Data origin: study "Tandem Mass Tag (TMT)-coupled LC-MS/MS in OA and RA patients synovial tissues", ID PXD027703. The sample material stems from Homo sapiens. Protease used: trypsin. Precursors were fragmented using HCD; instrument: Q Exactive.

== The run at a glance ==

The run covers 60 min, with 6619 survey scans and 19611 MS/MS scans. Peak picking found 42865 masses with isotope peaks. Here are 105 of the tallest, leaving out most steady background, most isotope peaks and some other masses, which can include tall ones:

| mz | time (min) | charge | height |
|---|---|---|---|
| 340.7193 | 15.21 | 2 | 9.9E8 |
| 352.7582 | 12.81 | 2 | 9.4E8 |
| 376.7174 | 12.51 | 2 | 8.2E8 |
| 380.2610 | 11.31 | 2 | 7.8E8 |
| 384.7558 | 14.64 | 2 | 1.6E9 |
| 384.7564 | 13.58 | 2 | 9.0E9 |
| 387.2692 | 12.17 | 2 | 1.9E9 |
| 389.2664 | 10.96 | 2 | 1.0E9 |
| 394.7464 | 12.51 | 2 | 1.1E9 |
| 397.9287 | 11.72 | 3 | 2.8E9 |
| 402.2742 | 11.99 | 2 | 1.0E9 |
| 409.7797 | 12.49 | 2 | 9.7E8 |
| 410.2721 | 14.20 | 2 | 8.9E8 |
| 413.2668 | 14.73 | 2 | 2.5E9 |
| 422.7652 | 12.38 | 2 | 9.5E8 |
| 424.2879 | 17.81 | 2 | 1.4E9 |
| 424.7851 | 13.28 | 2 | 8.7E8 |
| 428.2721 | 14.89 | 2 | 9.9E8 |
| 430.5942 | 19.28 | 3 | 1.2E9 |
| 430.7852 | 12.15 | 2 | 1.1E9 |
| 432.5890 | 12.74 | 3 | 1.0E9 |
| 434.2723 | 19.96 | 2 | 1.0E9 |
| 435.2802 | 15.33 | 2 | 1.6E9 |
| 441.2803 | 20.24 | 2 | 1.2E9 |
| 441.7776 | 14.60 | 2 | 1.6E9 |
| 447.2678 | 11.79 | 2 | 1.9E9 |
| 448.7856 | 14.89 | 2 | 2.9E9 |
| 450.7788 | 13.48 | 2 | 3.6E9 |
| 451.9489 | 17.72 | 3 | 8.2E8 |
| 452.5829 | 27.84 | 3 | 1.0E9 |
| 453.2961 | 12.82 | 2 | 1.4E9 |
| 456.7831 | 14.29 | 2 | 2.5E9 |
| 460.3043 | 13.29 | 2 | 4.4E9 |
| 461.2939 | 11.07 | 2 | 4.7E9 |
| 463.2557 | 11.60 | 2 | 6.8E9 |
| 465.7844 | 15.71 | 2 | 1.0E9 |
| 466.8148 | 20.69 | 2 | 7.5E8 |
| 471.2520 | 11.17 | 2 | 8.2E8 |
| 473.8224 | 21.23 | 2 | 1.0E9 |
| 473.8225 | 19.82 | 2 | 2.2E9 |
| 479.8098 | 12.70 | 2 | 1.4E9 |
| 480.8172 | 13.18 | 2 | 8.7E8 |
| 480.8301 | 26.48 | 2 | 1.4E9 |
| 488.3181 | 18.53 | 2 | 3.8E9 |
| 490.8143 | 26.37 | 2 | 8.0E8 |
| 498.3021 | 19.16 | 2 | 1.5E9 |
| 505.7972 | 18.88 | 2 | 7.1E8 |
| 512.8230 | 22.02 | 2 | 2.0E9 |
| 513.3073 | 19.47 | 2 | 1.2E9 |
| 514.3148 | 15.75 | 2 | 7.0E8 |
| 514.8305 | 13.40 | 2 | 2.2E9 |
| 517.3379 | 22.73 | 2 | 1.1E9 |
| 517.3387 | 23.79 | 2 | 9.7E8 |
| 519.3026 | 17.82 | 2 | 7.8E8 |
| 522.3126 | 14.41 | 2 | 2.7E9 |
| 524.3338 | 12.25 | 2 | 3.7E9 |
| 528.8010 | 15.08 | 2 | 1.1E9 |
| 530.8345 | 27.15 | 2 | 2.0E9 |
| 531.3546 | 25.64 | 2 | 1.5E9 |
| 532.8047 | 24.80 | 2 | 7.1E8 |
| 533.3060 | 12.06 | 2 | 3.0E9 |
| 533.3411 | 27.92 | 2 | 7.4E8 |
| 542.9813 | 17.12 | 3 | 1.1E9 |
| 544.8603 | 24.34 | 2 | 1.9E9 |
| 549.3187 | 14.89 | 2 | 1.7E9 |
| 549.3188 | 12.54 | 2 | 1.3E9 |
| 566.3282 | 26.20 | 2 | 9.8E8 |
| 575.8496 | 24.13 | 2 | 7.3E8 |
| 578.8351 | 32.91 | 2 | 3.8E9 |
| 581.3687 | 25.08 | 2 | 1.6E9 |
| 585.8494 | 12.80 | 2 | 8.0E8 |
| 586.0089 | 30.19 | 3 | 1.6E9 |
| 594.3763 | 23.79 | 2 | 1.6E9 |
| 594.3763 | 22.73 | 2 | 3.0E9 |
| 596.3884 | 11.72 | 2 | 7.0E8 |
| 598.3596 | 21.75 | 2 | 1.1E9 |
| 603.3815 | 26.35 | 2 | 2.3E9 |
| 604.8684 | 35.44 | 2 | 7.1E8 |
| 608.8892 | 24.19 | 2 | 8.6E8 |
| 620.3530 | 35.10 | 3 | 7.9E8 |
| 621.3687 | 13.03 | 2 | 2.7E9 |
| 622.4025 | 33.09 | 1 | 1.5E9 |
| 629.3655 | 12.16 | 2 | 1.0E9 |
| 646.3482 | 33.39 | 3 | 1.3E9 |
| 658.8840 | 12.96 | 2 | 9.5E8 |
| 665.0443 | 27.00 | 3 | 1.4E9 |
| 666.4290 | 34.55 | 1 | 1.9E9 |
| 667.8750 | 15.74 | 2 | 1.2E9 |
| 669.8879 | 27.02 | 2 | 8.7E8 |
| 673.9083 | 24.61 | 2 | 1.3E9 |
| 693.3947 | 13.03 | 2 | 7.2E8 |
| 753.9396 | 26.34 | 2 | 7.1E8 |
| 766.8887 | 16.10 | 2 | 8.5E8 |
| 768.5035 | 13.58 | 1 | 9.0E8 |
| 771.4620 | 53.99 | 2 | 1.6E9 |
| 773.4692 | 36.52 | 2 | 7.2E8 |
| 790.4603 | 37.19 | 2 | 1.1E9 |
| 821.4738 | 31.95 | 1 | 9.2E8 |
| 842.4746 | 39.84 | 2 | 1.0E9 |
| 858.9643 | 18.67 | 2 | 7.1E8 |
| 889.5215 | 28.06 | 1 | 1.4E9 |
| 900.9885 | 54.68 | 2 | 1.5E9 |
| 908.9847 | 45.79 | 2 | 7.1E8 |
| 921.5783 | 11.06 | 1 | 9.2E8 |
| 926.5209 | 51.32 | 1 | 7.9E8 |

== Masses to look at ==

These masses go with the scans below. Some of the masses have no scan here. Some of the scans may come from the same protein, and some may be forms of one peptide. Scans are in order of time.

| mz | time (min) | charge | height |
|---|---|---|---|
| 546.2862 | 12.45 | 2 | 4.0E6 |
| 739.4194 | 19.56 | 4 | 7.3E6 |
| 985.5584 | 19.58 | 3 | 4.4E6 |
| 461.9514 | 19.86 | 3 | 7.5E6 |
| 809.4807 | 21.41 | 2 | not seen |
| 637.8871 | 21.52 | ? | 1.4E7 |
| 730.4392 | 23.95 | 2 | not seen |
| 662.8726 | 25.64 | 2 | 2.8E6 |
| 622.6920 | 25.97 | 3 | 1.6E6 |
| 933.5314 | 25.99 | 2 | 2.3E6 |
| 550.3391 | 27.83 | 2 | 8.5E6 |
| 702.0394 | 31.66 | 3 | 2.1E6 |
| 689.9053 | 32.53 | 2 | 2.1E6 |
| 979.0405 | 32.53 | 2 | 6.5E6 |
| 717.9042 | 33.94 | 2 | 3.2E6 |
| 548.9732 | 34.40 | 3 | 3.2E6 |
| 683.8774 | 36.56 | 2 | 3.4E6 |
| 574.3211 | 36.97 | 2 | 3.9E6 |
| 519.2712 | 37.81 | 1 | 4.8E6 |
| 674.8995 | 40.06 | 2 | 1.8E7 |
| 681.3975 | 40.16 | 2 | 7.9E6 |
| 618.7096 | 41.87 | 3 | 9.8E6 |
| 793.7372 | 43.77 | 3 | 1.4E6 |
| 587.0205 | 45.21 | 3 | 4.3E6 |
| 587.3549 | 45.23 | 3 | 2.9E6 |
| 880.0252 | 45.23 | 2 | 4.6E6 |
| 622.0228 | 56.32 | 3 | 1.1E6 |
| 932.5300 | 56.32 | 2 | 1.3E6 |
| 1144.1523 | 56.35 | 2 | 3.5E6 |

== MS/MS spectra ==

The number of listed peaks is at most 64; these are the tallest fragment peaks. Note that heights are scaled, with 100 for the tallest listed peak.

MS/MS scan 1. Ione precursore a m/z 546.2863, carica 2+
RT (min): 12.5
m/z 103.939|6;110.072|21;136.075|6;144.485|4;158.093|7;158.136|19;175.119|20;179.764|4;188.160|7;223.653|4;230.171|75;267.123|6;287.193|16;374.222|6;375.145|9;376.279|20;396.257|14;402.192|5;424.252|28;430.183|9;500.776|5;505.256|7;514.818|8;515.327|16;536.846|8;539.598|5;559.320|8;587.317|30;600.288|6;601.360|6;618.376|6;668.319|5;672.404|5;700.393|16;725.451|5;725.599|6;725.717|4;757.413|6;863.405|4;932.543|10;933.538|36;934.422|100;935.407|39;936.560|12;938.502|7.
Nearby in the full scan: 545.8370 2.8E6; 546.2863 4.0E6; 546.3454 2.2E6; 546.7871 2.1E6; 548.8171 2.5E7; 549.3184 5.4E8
Matches:
1. [+229.1629]-GHYIGC[+57.0215]R (99%)
Ion assignments: immonium H = 110.072, immonium Y = 136.075, y1-NH3 = 158.093, y1 = 175.119, whole tag = 230.171, b1 = 287.193, y3-NH3 = 375.145, a2 = 396.257, b2 = 424.252, y4 = 505.256, a3 = 559.320, b3 = 587.317, y5 = 668.319, a4 = 672.404, b4 = 700.393, b5 = 757.413

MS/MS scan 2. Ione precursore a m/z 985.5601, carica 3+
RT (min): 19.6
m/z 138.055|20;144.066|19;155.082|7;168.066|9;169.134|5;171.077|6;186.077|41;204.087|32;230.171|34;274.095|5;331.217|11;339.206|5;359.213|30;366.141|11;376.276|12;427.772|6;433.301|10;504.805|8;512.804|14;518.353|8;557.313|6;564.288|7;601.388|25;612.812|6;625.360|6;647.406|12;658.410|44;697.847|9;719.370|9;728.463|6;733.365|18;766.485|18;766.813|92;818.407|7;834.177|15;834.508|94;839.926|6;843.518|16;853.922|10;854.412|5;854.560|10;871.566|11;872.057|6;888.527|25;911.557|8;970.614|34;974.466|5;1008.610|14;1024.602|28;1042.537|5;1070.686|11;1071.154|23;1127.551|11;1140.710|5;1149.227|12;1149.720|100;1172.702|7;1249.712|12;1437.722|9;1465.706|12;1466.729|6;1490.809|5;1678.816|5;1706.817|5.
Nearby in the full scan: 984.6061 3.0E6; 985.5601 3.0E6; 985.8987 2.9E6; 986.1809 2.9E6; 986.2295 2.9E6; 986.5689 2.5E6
Matches:
1. [+229.1629]-EPTPSK[+229.1629]K[+229.1629]PVEAAK[+229.1629], carrying O-linked sugar of composition HexNAc1Hex1NeuAc1 (+656.228 Da) at an undetermined site (90%)
Ion assignments: HexNAc fragment = 138.055, HexNAc fragment = 144.066, HexNAc-2H2O = 168.066, HexNAc-H2O = 186.077, HexNAc = 204.087, whole tag = 230.171, NeuAc-H2O = 274.095, a1 = 331.217, b1 = 359.213, HexHexNAc = 366.141, y1 = 376.276, y3 = 518.353, b3 = 557.313, b7^2 = 728.463, Y0^3 = 766.813, Y1^3 = 834.508, y6 = 843.518, y10^2 = 871.566, y12^2 = 970.614, Y0^2 = 1149.720

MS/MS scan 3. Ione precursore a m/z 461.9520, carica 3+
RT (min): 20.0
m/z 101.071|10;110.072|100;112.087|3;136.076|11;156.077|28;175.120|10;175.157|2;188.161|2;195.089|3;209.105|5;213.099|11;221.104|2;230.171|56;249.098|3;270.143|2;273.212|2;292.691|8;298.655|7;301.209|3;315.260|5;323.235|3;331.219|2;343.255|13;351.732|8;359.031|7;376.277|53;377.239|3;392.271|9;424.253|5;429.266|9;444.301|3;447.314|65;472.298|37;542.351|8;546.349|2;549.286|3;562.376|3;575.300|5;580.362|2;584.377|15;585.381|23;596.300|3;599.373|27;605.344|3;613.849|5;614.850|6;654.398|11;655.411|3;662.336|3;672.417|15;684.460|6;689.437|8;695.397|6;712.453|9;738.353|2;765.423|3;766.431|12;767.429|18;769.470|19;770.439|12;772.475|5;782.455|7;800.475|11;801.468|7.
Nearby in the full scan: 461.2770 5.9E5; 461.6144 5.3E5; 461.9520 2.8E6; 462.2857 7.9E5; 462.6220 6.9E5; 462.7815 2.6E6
Matches:
1. [+229.1629]-IEISQHAK[+229.1629] (99%)
Ion assignments: immonium Q = 101.071, immonium H = 110.072, int HA = 209.105, whole tag = 230.171, y3^2 = 292.691, a1 = 315.260, b1 = 343.255, y1 = 376.277, a2 = 444.301, y2 = 447.314, b2 = 472.298, y3 = 584.377, b3 = 585.381, b4 = 672.417, a5 = 772.475, b5 = 800.475

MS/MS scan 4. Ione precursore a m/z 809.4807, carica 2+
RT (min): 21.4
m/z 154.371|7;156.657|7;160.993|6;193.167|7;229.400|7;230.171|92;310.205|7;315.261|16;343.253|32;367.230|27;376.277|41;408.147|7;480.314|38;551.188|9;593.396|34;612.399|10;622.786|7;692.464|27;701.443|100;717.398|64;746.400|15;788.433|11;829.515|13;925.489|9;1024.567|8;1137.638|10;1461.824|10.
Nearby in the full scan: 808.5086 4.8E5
Matches:
1. [+229.1629]-HLLVHAPEDK[+229.1629] as its M+1 isotope (99%)
Ion assignments: whole tag = 230.171, b1 = 367.230, y1 = 376.277, b2 = 480.314, b3 = 593.396, b4 = 692.464, y4 = 717.398, y5 = 788.433, b5 = 829.515, y6 = 925.489, y7 = 1024.567, y8 = 1137.638

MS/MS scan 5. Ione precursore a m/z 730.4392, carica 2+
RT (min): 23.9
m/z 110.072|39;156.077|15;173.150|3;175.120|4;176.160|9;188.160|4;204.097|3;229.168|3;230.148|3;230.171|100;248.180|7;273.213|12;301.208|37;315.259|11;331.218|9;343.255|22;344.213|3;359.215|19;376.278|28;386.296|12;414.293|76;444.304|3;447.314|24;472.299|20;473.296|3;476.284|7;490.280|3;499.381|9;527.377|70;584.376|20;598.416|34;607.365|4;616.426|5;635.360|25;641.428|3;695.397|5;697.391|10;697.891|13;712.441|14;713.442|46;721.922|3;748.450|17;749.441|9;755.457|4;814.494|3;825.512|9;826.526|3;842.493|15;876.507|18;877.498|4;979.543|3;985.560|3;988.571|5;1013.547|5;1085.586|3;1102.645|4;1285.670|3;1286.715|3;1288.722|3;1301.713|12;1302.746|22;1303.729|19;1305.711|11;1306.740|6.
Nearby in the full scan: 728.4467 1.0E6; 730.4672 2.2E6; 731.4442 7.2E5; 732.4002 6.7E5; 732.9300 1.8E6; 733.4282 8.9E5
Matches:
1. [+229.1629]-ELYIQHAK[+229.1629] (99%)
Ion assignments: immonium H = 110.072, whole tag = 230.171, a1 = 331.218, b1 = 359.215, y1 = 376.278, a2 = 444.304, y2 = 447.314, b2 = 472.299, y3 = 584.376, a3 = 607.365, b3 = 635.360, y4-NH3 = 695.397, y4 = 712.441, parent-NH3^2 = 721.922, b4 = 748.450, y5 = 825.512, b5 = 876.507, y6 = 988.571, b6 = 1013.547

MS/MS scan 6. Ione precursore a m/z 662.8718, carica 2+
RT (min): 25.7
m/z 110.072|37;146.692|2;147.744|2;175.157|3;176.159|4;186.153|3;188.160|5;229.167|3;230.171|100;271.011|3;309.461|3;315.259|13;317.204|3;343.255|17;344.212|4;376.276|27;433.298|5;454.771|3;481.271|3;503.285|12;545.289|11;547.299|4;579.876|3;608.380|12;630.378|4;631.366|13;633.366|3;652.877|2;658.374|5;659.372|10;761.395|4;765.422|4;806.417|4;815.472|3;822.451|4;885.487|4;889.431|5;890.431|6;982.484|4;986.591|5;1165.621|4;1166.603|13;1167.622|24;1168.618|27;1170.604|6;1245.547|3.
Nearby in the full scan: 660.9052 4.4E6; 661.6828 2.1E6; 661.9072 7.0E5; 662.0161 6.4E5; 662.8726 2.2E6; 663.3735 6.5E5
Matches:
1. [+229.1629]-LC[+57.0215]GPYEK[+229.1629] (60%)
Ion assignments: whole tag = 230.171, a1 = 315.259, b1 = 343.255, y1 = 376.276, b2 = 503.285, y4 = 765.422, y5 = 822.451, y6 = 982.484

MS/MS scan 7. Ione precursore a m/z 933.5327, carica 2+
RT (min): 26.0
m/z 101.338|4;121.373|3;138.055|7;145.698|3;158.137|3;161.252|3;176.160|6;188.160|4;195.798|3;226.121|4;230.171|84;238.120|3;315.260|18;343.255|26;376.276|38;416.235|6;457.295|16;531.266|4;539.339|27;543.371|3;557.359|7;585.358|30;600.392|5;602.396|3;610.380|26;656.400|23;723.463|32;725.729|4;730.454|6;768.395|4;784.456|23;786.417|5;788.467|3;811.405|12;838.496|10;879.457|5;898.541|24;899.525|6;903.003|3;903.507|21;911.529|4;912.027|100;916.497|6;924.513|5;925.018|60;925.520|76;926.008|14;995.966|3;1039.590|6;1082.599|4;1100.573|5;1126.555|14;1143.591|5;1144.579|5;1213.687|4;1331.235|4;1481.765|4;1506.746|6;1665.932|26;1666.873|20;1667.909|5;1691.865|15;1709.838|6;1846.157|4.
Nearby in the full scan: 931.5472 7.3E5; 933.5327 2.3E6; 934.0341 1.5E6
Matches:
1. [+229.1629]-INQAQ[+0.9840]RSDIAYK[+229.1629] (90%)
Ion assignments: whole tag = 230.171, a1 = 315.260, b1 = 343.255, y1 = 376.276, b2 = 457.295, y2 = 539.339, a3 = 557.359, b3 = 585.358, y3 = 610.380, b4 = 656.400, y4 = 723.463, y5 = 838.496, parent-H2O^2 = 924.513, parent-NH3^2 = 925.018, y6 = 925.520, b8-NH3 = 1126.555, b8 = 1143.591

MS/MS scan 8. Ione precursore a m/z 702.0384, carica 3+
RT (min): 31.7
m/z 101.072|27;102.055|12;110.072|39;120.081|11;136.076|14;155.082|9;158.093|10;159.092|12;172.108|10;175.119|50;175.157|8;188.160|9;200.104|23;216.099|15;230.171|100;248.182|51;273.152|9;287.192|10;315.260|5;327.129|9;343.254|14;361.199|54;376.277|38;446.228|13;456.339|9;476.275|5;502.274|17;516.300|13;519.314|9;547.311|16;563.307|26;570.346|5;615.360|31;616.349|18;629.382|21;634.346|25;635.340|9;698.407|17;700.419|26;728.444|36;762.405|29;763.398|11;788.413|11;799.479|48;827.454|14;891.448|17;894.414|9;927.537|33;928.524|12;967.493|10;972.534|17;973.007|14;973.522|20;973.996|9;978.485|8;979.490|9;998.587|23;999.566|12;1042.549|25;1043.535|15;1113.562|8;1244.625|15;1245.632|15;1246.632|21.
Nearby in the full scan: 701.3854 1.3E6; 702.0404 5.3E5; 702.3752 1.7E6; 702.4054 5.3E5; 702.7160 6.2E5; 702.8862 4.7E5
Matches:
1. [+229.1629]-M[+15.9949]VSAQESQAQAILQQAR (99%)
Ion assignments: immonium Q = 101.072, immonium E = 102.055, y1-NH3 = 158.093, y1 = 175.119, whole tag = 230.171, b2 = 476.275, y4 = 502.274, b3 = 563.307, b4-CH4SO = 570.346, y5 = 615.360, b4 = 634.346, b5-CH4SO = 698.407, y6 = 728.444, b5 = 762.405, y7 = 799.479, b6-CH4SO = 827.454, b6 = 891.448, y8 = 927.537, b7 = 978.485, b7 M+1 = 979.490, y9 = 998.587

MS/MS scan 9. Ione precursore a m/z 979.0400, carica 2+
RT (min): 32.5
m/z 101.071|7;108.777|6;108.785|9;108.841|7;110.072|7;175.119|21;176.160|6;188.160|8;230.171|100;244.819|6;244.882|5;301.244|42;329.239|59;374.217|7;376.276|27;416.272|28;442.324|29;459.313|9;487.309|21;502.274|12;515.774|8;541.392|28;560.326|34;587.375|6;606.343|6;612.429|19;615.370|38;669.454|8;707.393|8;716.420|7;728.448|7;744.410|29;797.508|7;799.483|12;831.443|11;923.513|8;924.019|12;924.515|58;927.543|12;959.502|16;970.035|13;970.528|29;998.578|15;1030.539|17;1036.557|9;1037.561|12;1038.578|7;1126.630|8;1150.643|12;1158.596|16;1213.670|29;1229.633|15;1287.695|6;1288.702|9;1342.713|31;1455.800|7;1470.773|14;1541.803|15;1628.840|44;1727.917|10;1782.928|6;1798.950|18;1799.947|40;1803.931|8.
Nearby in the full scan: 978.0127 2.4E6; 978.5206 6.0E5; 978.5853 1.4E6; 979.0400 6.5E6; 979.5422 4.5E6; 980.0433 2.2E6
Relative to scan 8, the neutral mass is about 147.03 Da lighter. Shared peaks include scan 8's y1, y4, y6, y7, y8 and y9. Moved by the same mass: that scan's b2 to 329.239 (b1 here), b3 to 416.272 (b2 here), b4 to 487.309 (b3 here), b5 to 615.370 (b4 here), b6 to 744.410 (b5 here).
Matches:
1. [+229.1629]-VSAQESQAQAILQQAR (99%)
Ion assignments: immonium Q = 101.071, y1 = 175.119, whole tag = 230.171, a1 = 301.244, b1 = 329.239, y3 = 374.217, b2 = 416.272, a3 = 459.313, b3 = 487.309, y4 = 502.274, a4 = 587.375, b4 = 615.370, a5 = 716.420, y6 = 728.448, b5 = 744.410, y7 = 799.483, b6 = 831.443, y8 = 927.543, b7 = 959.502, parent-H2O^2 = 970.035, parent-NH3^2 = 970.528, y9 = 998.578, b8 = 1030.539, y10 = 1126.630, b9 = 1158.596, y11 = 1213.670, b10 = 1229.633, b11 = 1342.713, b12 = 1455.800, y13 = 1470.773, y14 = 1541.803, y15 = 1628.840

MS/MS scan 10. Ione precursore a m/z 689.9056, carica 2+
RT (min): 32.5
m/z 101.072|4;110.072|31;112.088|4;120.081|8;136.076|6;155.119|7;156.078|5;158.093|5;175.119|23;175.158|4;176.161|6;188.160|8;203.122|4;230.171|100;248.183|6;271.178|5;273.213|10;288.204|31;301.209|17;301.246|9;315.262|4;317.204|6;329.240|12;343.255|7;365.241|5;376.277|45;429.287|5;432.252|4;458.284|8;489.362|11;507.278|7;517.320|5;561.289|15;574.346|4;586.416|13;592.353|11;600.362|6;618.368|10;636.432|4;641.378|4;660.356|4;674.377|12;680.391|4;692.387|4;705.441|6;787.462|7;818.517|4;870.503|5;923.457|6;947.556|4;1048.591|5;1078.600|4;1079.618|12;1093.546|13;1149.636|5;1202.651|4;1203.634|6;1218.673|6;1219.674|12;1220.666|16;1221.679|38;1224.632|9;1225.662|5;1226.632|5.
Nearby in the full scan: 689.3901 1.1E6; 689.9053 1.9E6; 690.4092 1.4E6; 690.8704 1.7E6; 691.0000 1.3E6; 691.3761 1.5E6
Matches:
1. [+229.1629]-AMEIISEK[+229.1629] (99%)
Ion assignments: whole tag = 230.171, a1 = 273.213, b1 = 301.209, y1 = 376.277, b2 = 432.252, b3 = 561.289, y3-H2O = 574.346, y3 = 592.353, b4 = 674.377, y4 = 705.441, b5 = 787.462, y5 = 818.517, y6 = 947.556, y7 = 1078.600

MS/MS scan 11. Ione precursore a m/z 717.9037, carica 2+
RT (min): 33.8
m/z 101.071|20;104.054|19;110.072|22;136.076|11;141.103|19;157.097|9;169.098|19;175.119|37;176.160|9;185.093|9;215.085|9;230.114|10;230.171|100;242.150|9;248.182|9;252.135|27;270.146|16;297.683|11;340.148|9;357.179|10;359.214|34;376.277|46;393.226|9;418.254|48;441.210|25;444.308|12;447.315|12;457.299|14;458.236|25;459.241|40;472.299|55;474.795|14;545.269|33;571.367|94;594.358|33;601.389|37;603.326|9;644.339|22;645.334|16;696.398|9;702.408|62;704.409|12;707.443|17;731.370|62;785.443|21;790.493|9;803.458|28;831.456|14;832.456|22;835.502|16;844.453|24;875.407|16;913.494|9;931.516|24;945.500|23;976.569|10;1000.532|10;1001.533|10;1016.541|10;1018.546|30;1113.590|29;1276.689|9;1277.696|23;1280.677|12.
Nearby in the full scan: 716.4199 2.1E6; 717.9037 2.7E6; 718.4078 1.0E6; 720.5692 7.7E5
Matches:
1. [+229.1629]-NDWTELAK[+229.1629] (90%)
Ion assignments: whole tag = 230.171, y1 = 376.277, y2 = 447.315, b2 = 459.241, y5 = 790.493, b5 = 875.407, y6 = 976.569

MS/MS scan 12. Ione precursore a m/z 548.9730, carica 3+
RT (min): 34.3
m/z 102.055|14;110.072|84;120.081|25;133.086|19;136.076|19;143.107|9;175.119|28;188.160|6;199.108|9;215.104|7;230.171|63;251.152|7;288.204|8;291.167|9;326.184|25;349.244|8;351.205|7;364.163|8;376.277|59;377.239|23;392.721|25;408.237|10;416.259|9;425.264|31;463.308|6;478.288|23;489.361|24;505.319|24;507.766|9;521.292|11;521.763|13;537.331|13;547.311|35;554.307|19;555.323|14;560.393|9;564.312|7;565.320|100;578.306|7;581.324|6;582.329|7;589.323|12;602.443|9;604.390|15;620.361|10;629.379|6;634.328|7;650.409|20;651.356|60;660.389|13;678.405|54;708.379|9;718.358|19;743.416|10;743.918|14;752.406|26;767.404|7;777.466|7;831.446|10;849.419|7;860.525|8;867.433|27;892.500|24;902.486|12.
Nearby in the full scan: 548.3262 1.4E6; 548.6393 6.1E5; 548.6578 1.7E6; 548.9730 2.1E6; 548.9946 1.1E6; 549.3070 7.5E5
Matches:
1. [+229.1629]-FTSIVDTPEHLR as its M+1 isotope (99%)
Ion assignments: immonium E = 102.055, immonium H = 110.072, immonium F = 120.081, y1 = 175.119, int TP = 199.108, int VD = 215.104, whole tag = 230.171, int HL = 251.152, y2 = 288.204, y5^2 = 326.184, a1 = 349.244, int PEH = 364.163, b1 = 377.239, y3-NH3 = 408.237, y3 = 425.264, b2 = 478.288, b3-H2O = 547.311, y4 = 554.307, b3 = 565.320, a4 = 650.409, y5 = 651.356, b4-H2O = 660.389, b4 = 678.405, y6 = 752.406, b5 = 777.466, y7-H2O = 849.419, y7 = 867.433, b6 = 892.500

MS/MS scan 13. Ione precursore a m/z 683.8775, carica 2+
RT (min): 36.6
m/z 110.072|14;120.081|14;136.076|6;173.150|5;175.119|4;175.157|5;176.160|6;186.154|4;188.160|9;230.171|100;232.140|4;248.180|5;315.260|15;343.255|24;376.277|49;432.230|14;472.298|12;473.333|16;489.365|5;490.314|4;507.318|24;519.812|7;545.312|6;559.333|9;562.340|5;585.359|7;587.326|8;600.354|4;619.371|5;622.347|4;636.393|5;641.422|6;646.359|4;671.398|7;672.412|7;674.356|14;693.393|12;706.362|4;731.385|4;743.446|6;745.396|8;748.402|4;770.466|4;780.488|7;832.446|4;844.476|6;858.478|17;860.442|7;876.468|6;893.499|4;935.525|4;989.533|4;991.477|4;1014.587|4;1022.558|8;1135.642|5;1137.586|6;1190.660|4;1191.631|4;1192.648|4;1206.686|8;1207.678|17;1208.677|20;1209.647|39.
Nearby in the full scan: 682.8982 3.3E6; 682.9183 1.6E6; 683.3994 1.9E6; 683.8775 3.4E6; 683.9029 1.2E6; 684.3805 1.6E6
Matches:
1. [+229.1629]-SDLEWMK[+229.1629] (98%)
Ion assignments: whole tag = 230.171, y1 = 376.277, b2 = 432.230, y2 = 507.318, b3 = 545.312, a4 = 646.359, b4 = 674.356, y3 = 693.393, a5 = 832.446, b5 = 860.442, y5 = 935.525, b6 = 991.477

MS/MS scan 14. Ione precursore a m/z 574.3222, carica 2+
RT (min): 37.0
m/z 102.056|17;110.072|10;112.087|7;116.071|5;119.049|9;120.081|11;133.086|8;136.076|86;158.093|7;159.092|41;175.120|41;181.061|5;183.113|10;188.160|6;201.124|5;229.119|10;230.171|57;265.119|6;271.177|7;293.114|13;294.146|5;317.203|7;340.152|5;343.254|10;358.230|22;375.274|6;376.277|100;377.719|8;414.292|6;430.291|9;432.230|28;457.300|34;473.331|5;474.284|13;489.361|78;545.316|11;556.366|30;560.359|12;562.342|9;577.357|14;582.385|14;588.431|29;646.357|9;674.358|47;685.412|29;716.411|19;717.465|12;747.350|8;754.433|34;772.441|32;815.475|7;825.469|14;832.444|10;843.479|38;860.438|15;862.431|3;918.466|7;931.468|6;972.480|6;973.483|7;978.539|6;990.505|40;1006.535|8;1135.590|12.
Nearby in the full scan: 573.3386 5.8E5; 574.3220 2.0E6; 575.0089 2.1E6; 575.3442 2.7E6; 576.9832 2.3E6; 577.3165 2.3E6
Matches:
1. [+229.1629]-SDLEWLR (99%)
Ion assignments: immonium E = 102.056, immonium R-NH3 = 112.087, y1-NH3 = 158.093, immonium W = 159.092, y1 = 175.120, whole tag = 230.171, y2-NH3 = 271.177, b1 = 317.203, b2 = 432.230, y3 = 474.284, b3 = 545.316, b4 = 674.358, y5 = 716.411, a5 = 832.444, b5 = 860.438
Further peaks fit a co-eluting peptide: [+229.1629]-QVVESAYEVIK[+229.1629]/3 at m/z 575.01, with y1 = 376.277, b2 = 457.300, y2 = 489.361, b3 = 556.366, y3 = 588.431, b4 = 685.412, b5 = 772.441, b6 = 843.479, b8 = 1135.590

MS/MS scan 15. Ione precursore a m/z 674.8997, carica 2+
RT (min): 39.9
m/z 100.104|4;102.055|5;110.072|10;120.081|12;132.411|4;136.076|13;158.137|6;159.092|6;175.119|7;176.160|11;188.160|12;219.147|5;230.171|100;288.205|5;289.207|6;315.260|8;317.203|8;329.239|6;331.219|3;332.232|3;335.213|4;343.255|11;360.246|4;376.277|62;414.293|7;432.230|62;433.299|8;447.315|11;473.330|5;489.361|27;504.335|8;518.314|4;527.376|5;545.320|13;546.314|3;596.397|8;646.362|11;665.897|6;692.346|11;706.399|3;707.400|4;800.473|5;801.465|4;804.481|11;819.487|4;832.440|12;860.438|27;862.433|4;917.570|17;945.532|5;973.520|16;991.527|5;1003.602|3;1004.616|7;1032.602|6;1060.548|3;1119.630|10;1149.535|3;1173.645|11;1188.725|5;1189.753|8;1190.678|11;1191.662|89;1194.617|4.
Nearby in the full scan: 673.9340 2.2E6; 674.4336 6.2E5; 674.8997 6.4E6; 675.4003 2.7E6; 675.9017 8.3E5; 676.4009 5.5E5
Matches:
1. [+229.1629]-SDLEWLK[+229.1629] (90%)
Ion assignments: immonium E = 102.055, immonium W = 159.092, whole tag = 230.171, a1 = 289.207, b1 = 317.203, y1 = 376.277, b2 = 432.230, y2 = 489.361, b3 = 545.320, parent-H2O^2 = 665.897, y4 = 804.481, a5 = 832.440, b5 = 860.438, y5 = 917.570, a6 = 945.532, b6 = 973.520, y6 = 1032.602

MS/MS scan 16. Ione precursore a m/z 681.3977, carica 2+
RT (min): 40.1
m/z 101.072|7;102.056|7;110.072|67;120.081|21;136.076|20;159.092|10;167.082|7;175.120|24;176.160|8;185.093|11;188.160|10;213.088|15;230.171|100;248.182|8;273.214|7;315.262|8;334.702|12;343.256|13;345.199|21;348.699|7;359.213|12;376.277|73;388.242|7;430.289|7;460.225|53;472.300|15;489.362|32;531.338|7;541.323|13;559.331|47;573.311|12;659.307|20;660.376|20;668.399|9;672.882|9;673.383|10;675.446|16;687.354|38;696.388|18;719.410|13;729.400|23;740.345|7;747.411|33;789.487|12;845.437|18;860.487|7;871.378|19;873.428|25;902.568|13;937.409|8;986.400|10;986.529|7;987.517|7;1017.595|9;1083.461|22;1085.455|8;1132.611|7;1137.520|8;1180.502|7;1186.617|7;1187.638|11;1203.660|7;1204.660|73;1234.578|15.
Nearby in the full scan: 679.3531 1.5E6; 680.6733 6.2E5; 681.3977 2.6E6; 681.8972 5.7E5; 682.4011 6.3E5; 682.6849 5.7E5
Matches:
1. [+229.1629]-DDLNWLK[+229.1629] (99%)
Ion assignments: immonium W = 159.092, whole tag = 230.171, b1 = 345.199, y1 = 376.277, b2 = 460.225, y2 = 489.362, b3 = 573.311, parent-NH3^2 = 672.882, parent-NH3^2 M+1 = 673.383, y3 = 675.446, b4 = 687.354, y4 = 789.487, a5 = 845.437, b5 = 873.428, y5 = 902.568, b6 = 986.529, y6 = 1017.595

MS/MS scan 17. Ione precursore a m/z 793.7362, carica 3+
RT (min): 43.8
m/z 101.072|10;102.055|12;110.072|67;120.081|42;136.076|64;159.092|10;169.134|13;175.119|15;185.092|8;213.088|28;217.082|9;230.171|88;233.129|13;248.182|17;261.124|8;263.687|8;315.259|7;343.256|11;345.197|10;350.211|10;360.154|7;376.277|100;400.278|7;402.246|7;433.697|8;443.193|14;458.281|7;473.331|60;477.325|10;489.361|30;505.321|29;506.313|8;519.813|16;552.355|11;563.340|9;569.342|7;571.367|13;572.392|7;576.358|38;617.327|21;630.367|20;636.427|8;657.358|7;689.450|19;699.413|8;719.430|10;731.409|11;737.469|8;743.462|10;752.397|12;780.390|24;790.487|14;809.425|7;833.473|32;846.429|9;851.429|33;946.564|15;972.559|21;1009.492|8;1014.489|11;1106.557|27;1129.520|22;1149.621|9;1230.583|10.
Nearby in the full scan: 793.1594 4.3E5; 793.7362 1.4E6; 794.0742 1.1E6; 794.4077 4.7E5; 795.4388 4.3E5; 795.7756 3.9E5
Matches:
1. [+229.1629]-GIGC[+57.0215]YAYDTPDFTLAEK[+229.1629] (99%)
Ion assignments: immonium E = 102.055, immonium F = 120.081, immonium Y = 136.076, whole tag = 230.171, int PDF = 360.154, y1 = 376.277, b2 = 400.278, y2 = 505.321, y3 = 576.358, b4 = 617.327, y4 = 689.450, a5 = 752.397, b5 = 780.390, y5 = 790.487, b6 = 851.429, b7 = 1014.489, b8 = 1129.520, y8 = 1149.621, b9 = 1230.583

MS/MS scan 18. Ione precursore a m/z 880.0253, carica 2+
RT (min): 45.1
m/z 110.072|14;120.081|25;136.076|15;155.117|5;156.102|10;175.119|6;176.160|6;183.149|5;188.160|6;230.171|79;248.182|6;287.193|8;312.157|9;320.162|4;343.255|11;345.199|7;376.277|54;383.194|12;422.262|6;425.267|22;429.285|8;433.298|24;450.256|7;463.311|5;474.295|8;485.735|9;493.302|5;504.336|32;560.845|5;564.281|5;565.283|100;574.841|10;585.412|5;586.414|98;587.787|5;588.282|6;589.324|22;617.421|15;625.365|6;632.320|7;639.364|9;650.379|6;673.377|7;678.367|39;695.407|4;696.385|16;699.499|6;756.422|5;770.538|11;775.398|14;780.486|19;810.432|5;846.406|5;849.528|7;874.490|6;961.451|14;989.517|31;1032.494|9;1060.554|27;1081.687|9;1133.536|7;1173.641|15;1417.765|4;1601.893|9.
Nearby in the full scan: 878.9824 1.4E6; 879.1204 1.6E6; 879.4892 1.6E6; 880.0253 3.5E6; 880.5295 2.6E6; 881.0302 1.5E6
Matches:
1. [+229.1629]-GYDLPVDAIPIK[+229.1629] (99%)
Ion assignments: immonium Y = 136.076, whole tag = 230.171, b1 = 287.193, int PVD = 312.157, y1 = 376.277, int PVDA = 383.194, a2 = 422.262, b2 = 450.256, b3 = 565.283, y3 = 586.414, b4 = 678.367, y4 = 699.499, y5 = 770.538, b6 = 874.490, b7 = 989.517, b8 = 1060.554, y8 = 1081.687, b9 = 1173.641

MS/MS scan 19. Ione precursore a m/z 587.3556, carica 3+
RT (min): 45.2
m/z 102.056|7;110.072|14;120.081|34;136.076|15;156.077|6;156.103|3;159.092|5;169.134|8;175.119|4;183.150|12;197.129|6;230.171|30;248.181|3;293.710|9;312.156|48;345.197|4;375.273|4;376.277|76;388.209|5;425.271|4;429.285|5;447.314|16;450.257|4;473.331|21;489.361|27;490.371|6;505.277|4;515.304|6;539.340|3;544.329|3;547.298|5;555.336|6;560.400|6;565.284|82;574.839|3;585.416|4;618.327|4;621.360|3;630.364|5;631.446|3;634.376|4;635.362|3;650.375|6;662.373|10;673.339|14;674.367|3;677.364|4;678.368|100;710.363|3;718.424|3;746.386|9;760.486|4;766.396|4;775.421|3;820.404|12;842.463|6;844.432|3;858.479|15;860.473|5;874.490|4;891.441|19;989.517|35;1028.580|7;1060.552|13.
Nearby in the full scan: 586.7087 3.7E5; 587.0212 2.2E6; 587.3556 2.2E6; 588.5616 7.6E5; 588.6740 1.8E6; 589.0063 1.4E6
Matches:
1. [+229.1629]-GYDLPVDAIPIK[+229.1629] as its M+1 isotope (99%)
Ion assignments: immonium Y = 136.076, int PV-CO = 169.134, int PV = 197.129, whole tag = 230.171, y3^2 = 293.710, int PVD = 312.156, y1 = 376.277, b2 = 450.257, y2 = 489.361, b3 = 565.284, a4 = 650.375, b4 = 678.368, b5 = 775.421, b6 = 874.490, b7 = 989.517, b8 = 1060.552

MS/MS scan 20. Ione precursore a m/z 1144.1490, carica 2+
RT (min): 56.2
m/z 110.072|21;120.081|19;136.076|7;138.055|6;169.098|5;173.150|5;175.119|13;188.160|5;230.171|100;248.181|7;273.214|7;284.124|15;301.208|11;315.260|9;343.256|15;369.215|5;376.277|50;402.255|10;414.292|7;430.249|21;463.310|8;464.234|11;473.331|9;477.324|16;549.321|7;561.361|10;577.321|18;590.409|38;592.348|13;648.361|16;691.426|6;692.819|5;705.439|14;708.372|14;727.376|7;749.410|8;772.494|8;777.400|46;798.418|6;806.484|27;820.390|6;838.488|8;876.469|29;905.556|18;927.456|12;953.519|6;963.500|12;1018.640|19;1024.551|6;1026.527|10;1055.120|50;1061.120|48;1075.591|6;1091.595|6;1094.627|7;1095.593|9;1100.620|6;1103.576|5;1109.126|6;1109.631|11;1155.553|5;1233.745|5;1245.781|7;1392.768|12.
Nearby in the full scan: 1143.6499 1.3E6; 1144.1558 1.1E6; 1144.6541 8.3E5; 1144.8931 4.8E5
Matches: none found

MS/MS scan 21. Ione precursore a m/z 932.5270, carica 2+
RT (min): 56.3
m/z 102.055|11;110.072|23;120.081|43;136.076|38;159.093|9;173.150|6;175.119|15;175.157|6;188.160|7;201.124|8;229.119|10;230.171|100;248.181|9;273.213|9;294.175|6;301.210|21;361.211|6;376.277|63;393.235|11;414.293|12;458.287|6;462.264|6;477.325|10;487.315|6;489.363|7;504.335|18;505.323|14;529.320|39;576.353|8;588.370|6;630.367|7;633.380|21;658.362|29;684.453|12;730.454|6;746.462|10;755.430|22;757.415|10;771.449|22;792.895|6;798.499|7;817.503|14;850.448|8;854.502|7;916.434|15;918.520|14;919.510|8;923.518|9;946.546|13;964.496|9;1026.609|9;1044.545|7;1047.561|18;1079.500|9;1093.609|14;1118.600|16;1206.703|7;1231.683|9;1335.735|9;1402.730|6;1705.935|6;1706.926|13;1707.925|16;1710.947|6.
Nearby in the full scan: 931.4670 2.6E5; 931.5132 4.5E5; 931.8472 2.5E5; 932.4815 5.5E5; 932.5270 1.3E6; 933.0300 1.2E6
Matches:
1. [+229.1629]-ALDELFEAIEQK[+229.1629] (99%)
Ion assignments: immonium E = 102.055, immonium F = 120.081, int LD-CO = 201.124, int LD = 229.119, whole tag = 230.171, a1 = 273.213, b1 = 301.210, y1 = 376.277, b2 = 414.293, y2-NH3 = 487.315, y2 = 504.335, b3 = 529.320, a4 = 630.367, y3 = 633.380, b4 = 658.362, y4 = 746.462, b5 = 771.449, y5 = 817.503, b6 = 918.520, parent-H2O^2 = 923.518, y6 = 946.546, b7 = 1047.561, y7 = 1093.609, b8 = 1118.600, y8 = 1206.703, b9 = 1231.683, y9 = 1335.735

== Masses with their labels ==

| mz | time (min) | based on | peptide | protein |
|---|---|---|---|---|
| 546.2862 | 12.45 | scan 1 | [+229.1629]-GHYIGC[+57.0215]R | NEB |
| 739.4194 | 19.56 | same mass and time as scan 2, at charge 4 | [+229.1629]-EPTPSK[+229.1629]K[+229.1629]PVEAAK[+229.1629] and O-linked sugar of composition HexNAc1Hex1NeuAc1 (+656.228 Da), position not fixed by the fragments | COL5A1 |
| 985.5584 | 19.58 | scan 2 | [+229.1629]-EPTPSK[+229.1629]K[+229.1629]PVEAAK[+229.1629] with O-linked sugar of composition HexNAc1Hex1NeuAc1 (+656.228 Da); the site is not settled | COL5A1 |
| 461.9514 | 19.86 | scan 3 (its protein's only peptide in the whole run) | [+229.1629]-IEISQHAK[+229.1629] | RPL37A (rests on one peptide) |
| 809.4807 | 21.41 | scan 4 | [+229.1629]-HLLVHAPEDK[+229.1629] as its M+1 isotope | ACLY |
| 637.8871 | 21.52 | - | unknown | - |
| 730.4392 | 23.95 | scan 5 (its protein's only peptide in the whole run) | [+229.1629]-ELYIQHAK[+229.1629] | TFAM (rests on one peptide) |
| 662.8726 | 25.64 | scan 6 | [+229.1629]-LC[+57.0215]GPYEK[+229.1629] (uncertain) | HSPH1, if the peptide is right |
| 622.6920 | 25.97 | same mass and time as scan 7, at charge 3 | [+229.1629]-INQAQ[+0.9840]RSDIAYK[+229.1629] | NEB |
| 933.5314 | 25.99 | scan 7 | [+229.1629]-INQAQ[+0.9840]RSDIAYK[+229.1629] | NEB |
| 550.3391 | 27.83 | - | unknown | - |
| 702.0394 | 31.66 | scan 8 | [+229.1629]-M[+15.9949]VSAQESQAQAILQQAR | COL5A1 |
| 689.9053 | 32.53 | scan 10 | [+229.1629]-AMEIISEK[+229.1629] | NEB |
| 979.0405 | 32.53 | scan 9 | [+229.1629]-VSAQESQAQAILQQAR | COL5A1 |
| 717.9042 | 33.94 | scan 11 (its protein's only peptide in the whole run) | [+229.1629]-NDWTELAK[+229.1629] | DPYD (rests on one peptide) |
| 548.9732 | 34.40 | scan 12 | [+229.1629]-FTSIVDTPEHLR as its M+1 isotope | NEB |
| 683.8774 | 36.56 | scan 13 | [+229.1629]-SDLEWMK[+229.1629] | NEB |
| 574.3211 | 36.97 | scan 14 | [+229.1629]-SDLEWLR | NEB |
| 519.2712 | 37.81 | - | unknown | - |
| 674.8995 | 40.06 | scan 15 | [+229.1629]-SDLEWLK[+229.1629] | NEB |
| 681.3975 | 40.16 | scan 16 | [+229.1629]-DDLNWLK[+229.1629] | NEB |
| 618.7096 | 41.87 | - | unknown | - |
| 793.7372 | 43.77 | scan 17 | [+229.1629]-GIGC[+57.0215]YAYDTPDFTLAEK[+229.1629] | NEB |
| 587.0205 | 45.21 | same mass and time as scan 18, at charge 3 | [+229.1629]-GYDLPVDAIPIK[+229.1629] | NEB |
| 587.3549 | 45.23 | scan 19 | [+229.1629]-GYDLPVDAIPIK[+229.1629] as its M+1 isotope | NEB |
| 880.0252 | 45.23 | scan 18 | [+229.1629]-GYDLPVDAIPIK[+229.1629] | NEB |
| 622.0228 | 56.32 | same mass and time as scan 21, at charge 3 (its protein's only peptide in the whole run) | [+229.1629]-ALDELFEAIEQK[+229.1629] | INF2 (rests on one peptide) |
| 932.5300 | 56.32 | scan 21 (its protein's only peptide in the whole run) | [+229.1629]-ALDELFEAIEQK[+229.1629] | INF2 (rests on one peptide) |
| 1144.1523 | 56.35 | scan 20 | unknown | - |

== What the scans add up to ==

- Scans 1, 7, 10, 12, 13, 14, 15, 16, 17, 18 and 19: 10 peptides of Nebulin (NEB, P20929). These scans cover residues 1007-1018, 1951-1958, 2414-2420, 2526-2537, 3629-3635, 4358-4364, 4504-4510, 6302-6308, 7046-7062 and 7153-7164 of its 8525 residues.
- Scans 2, 8 and 9: 3 peptides of Collagen alpha-1(V) chain (COL5A1, P20908). These scans cover residues 289-301 and 538-554 of its 1838 residues.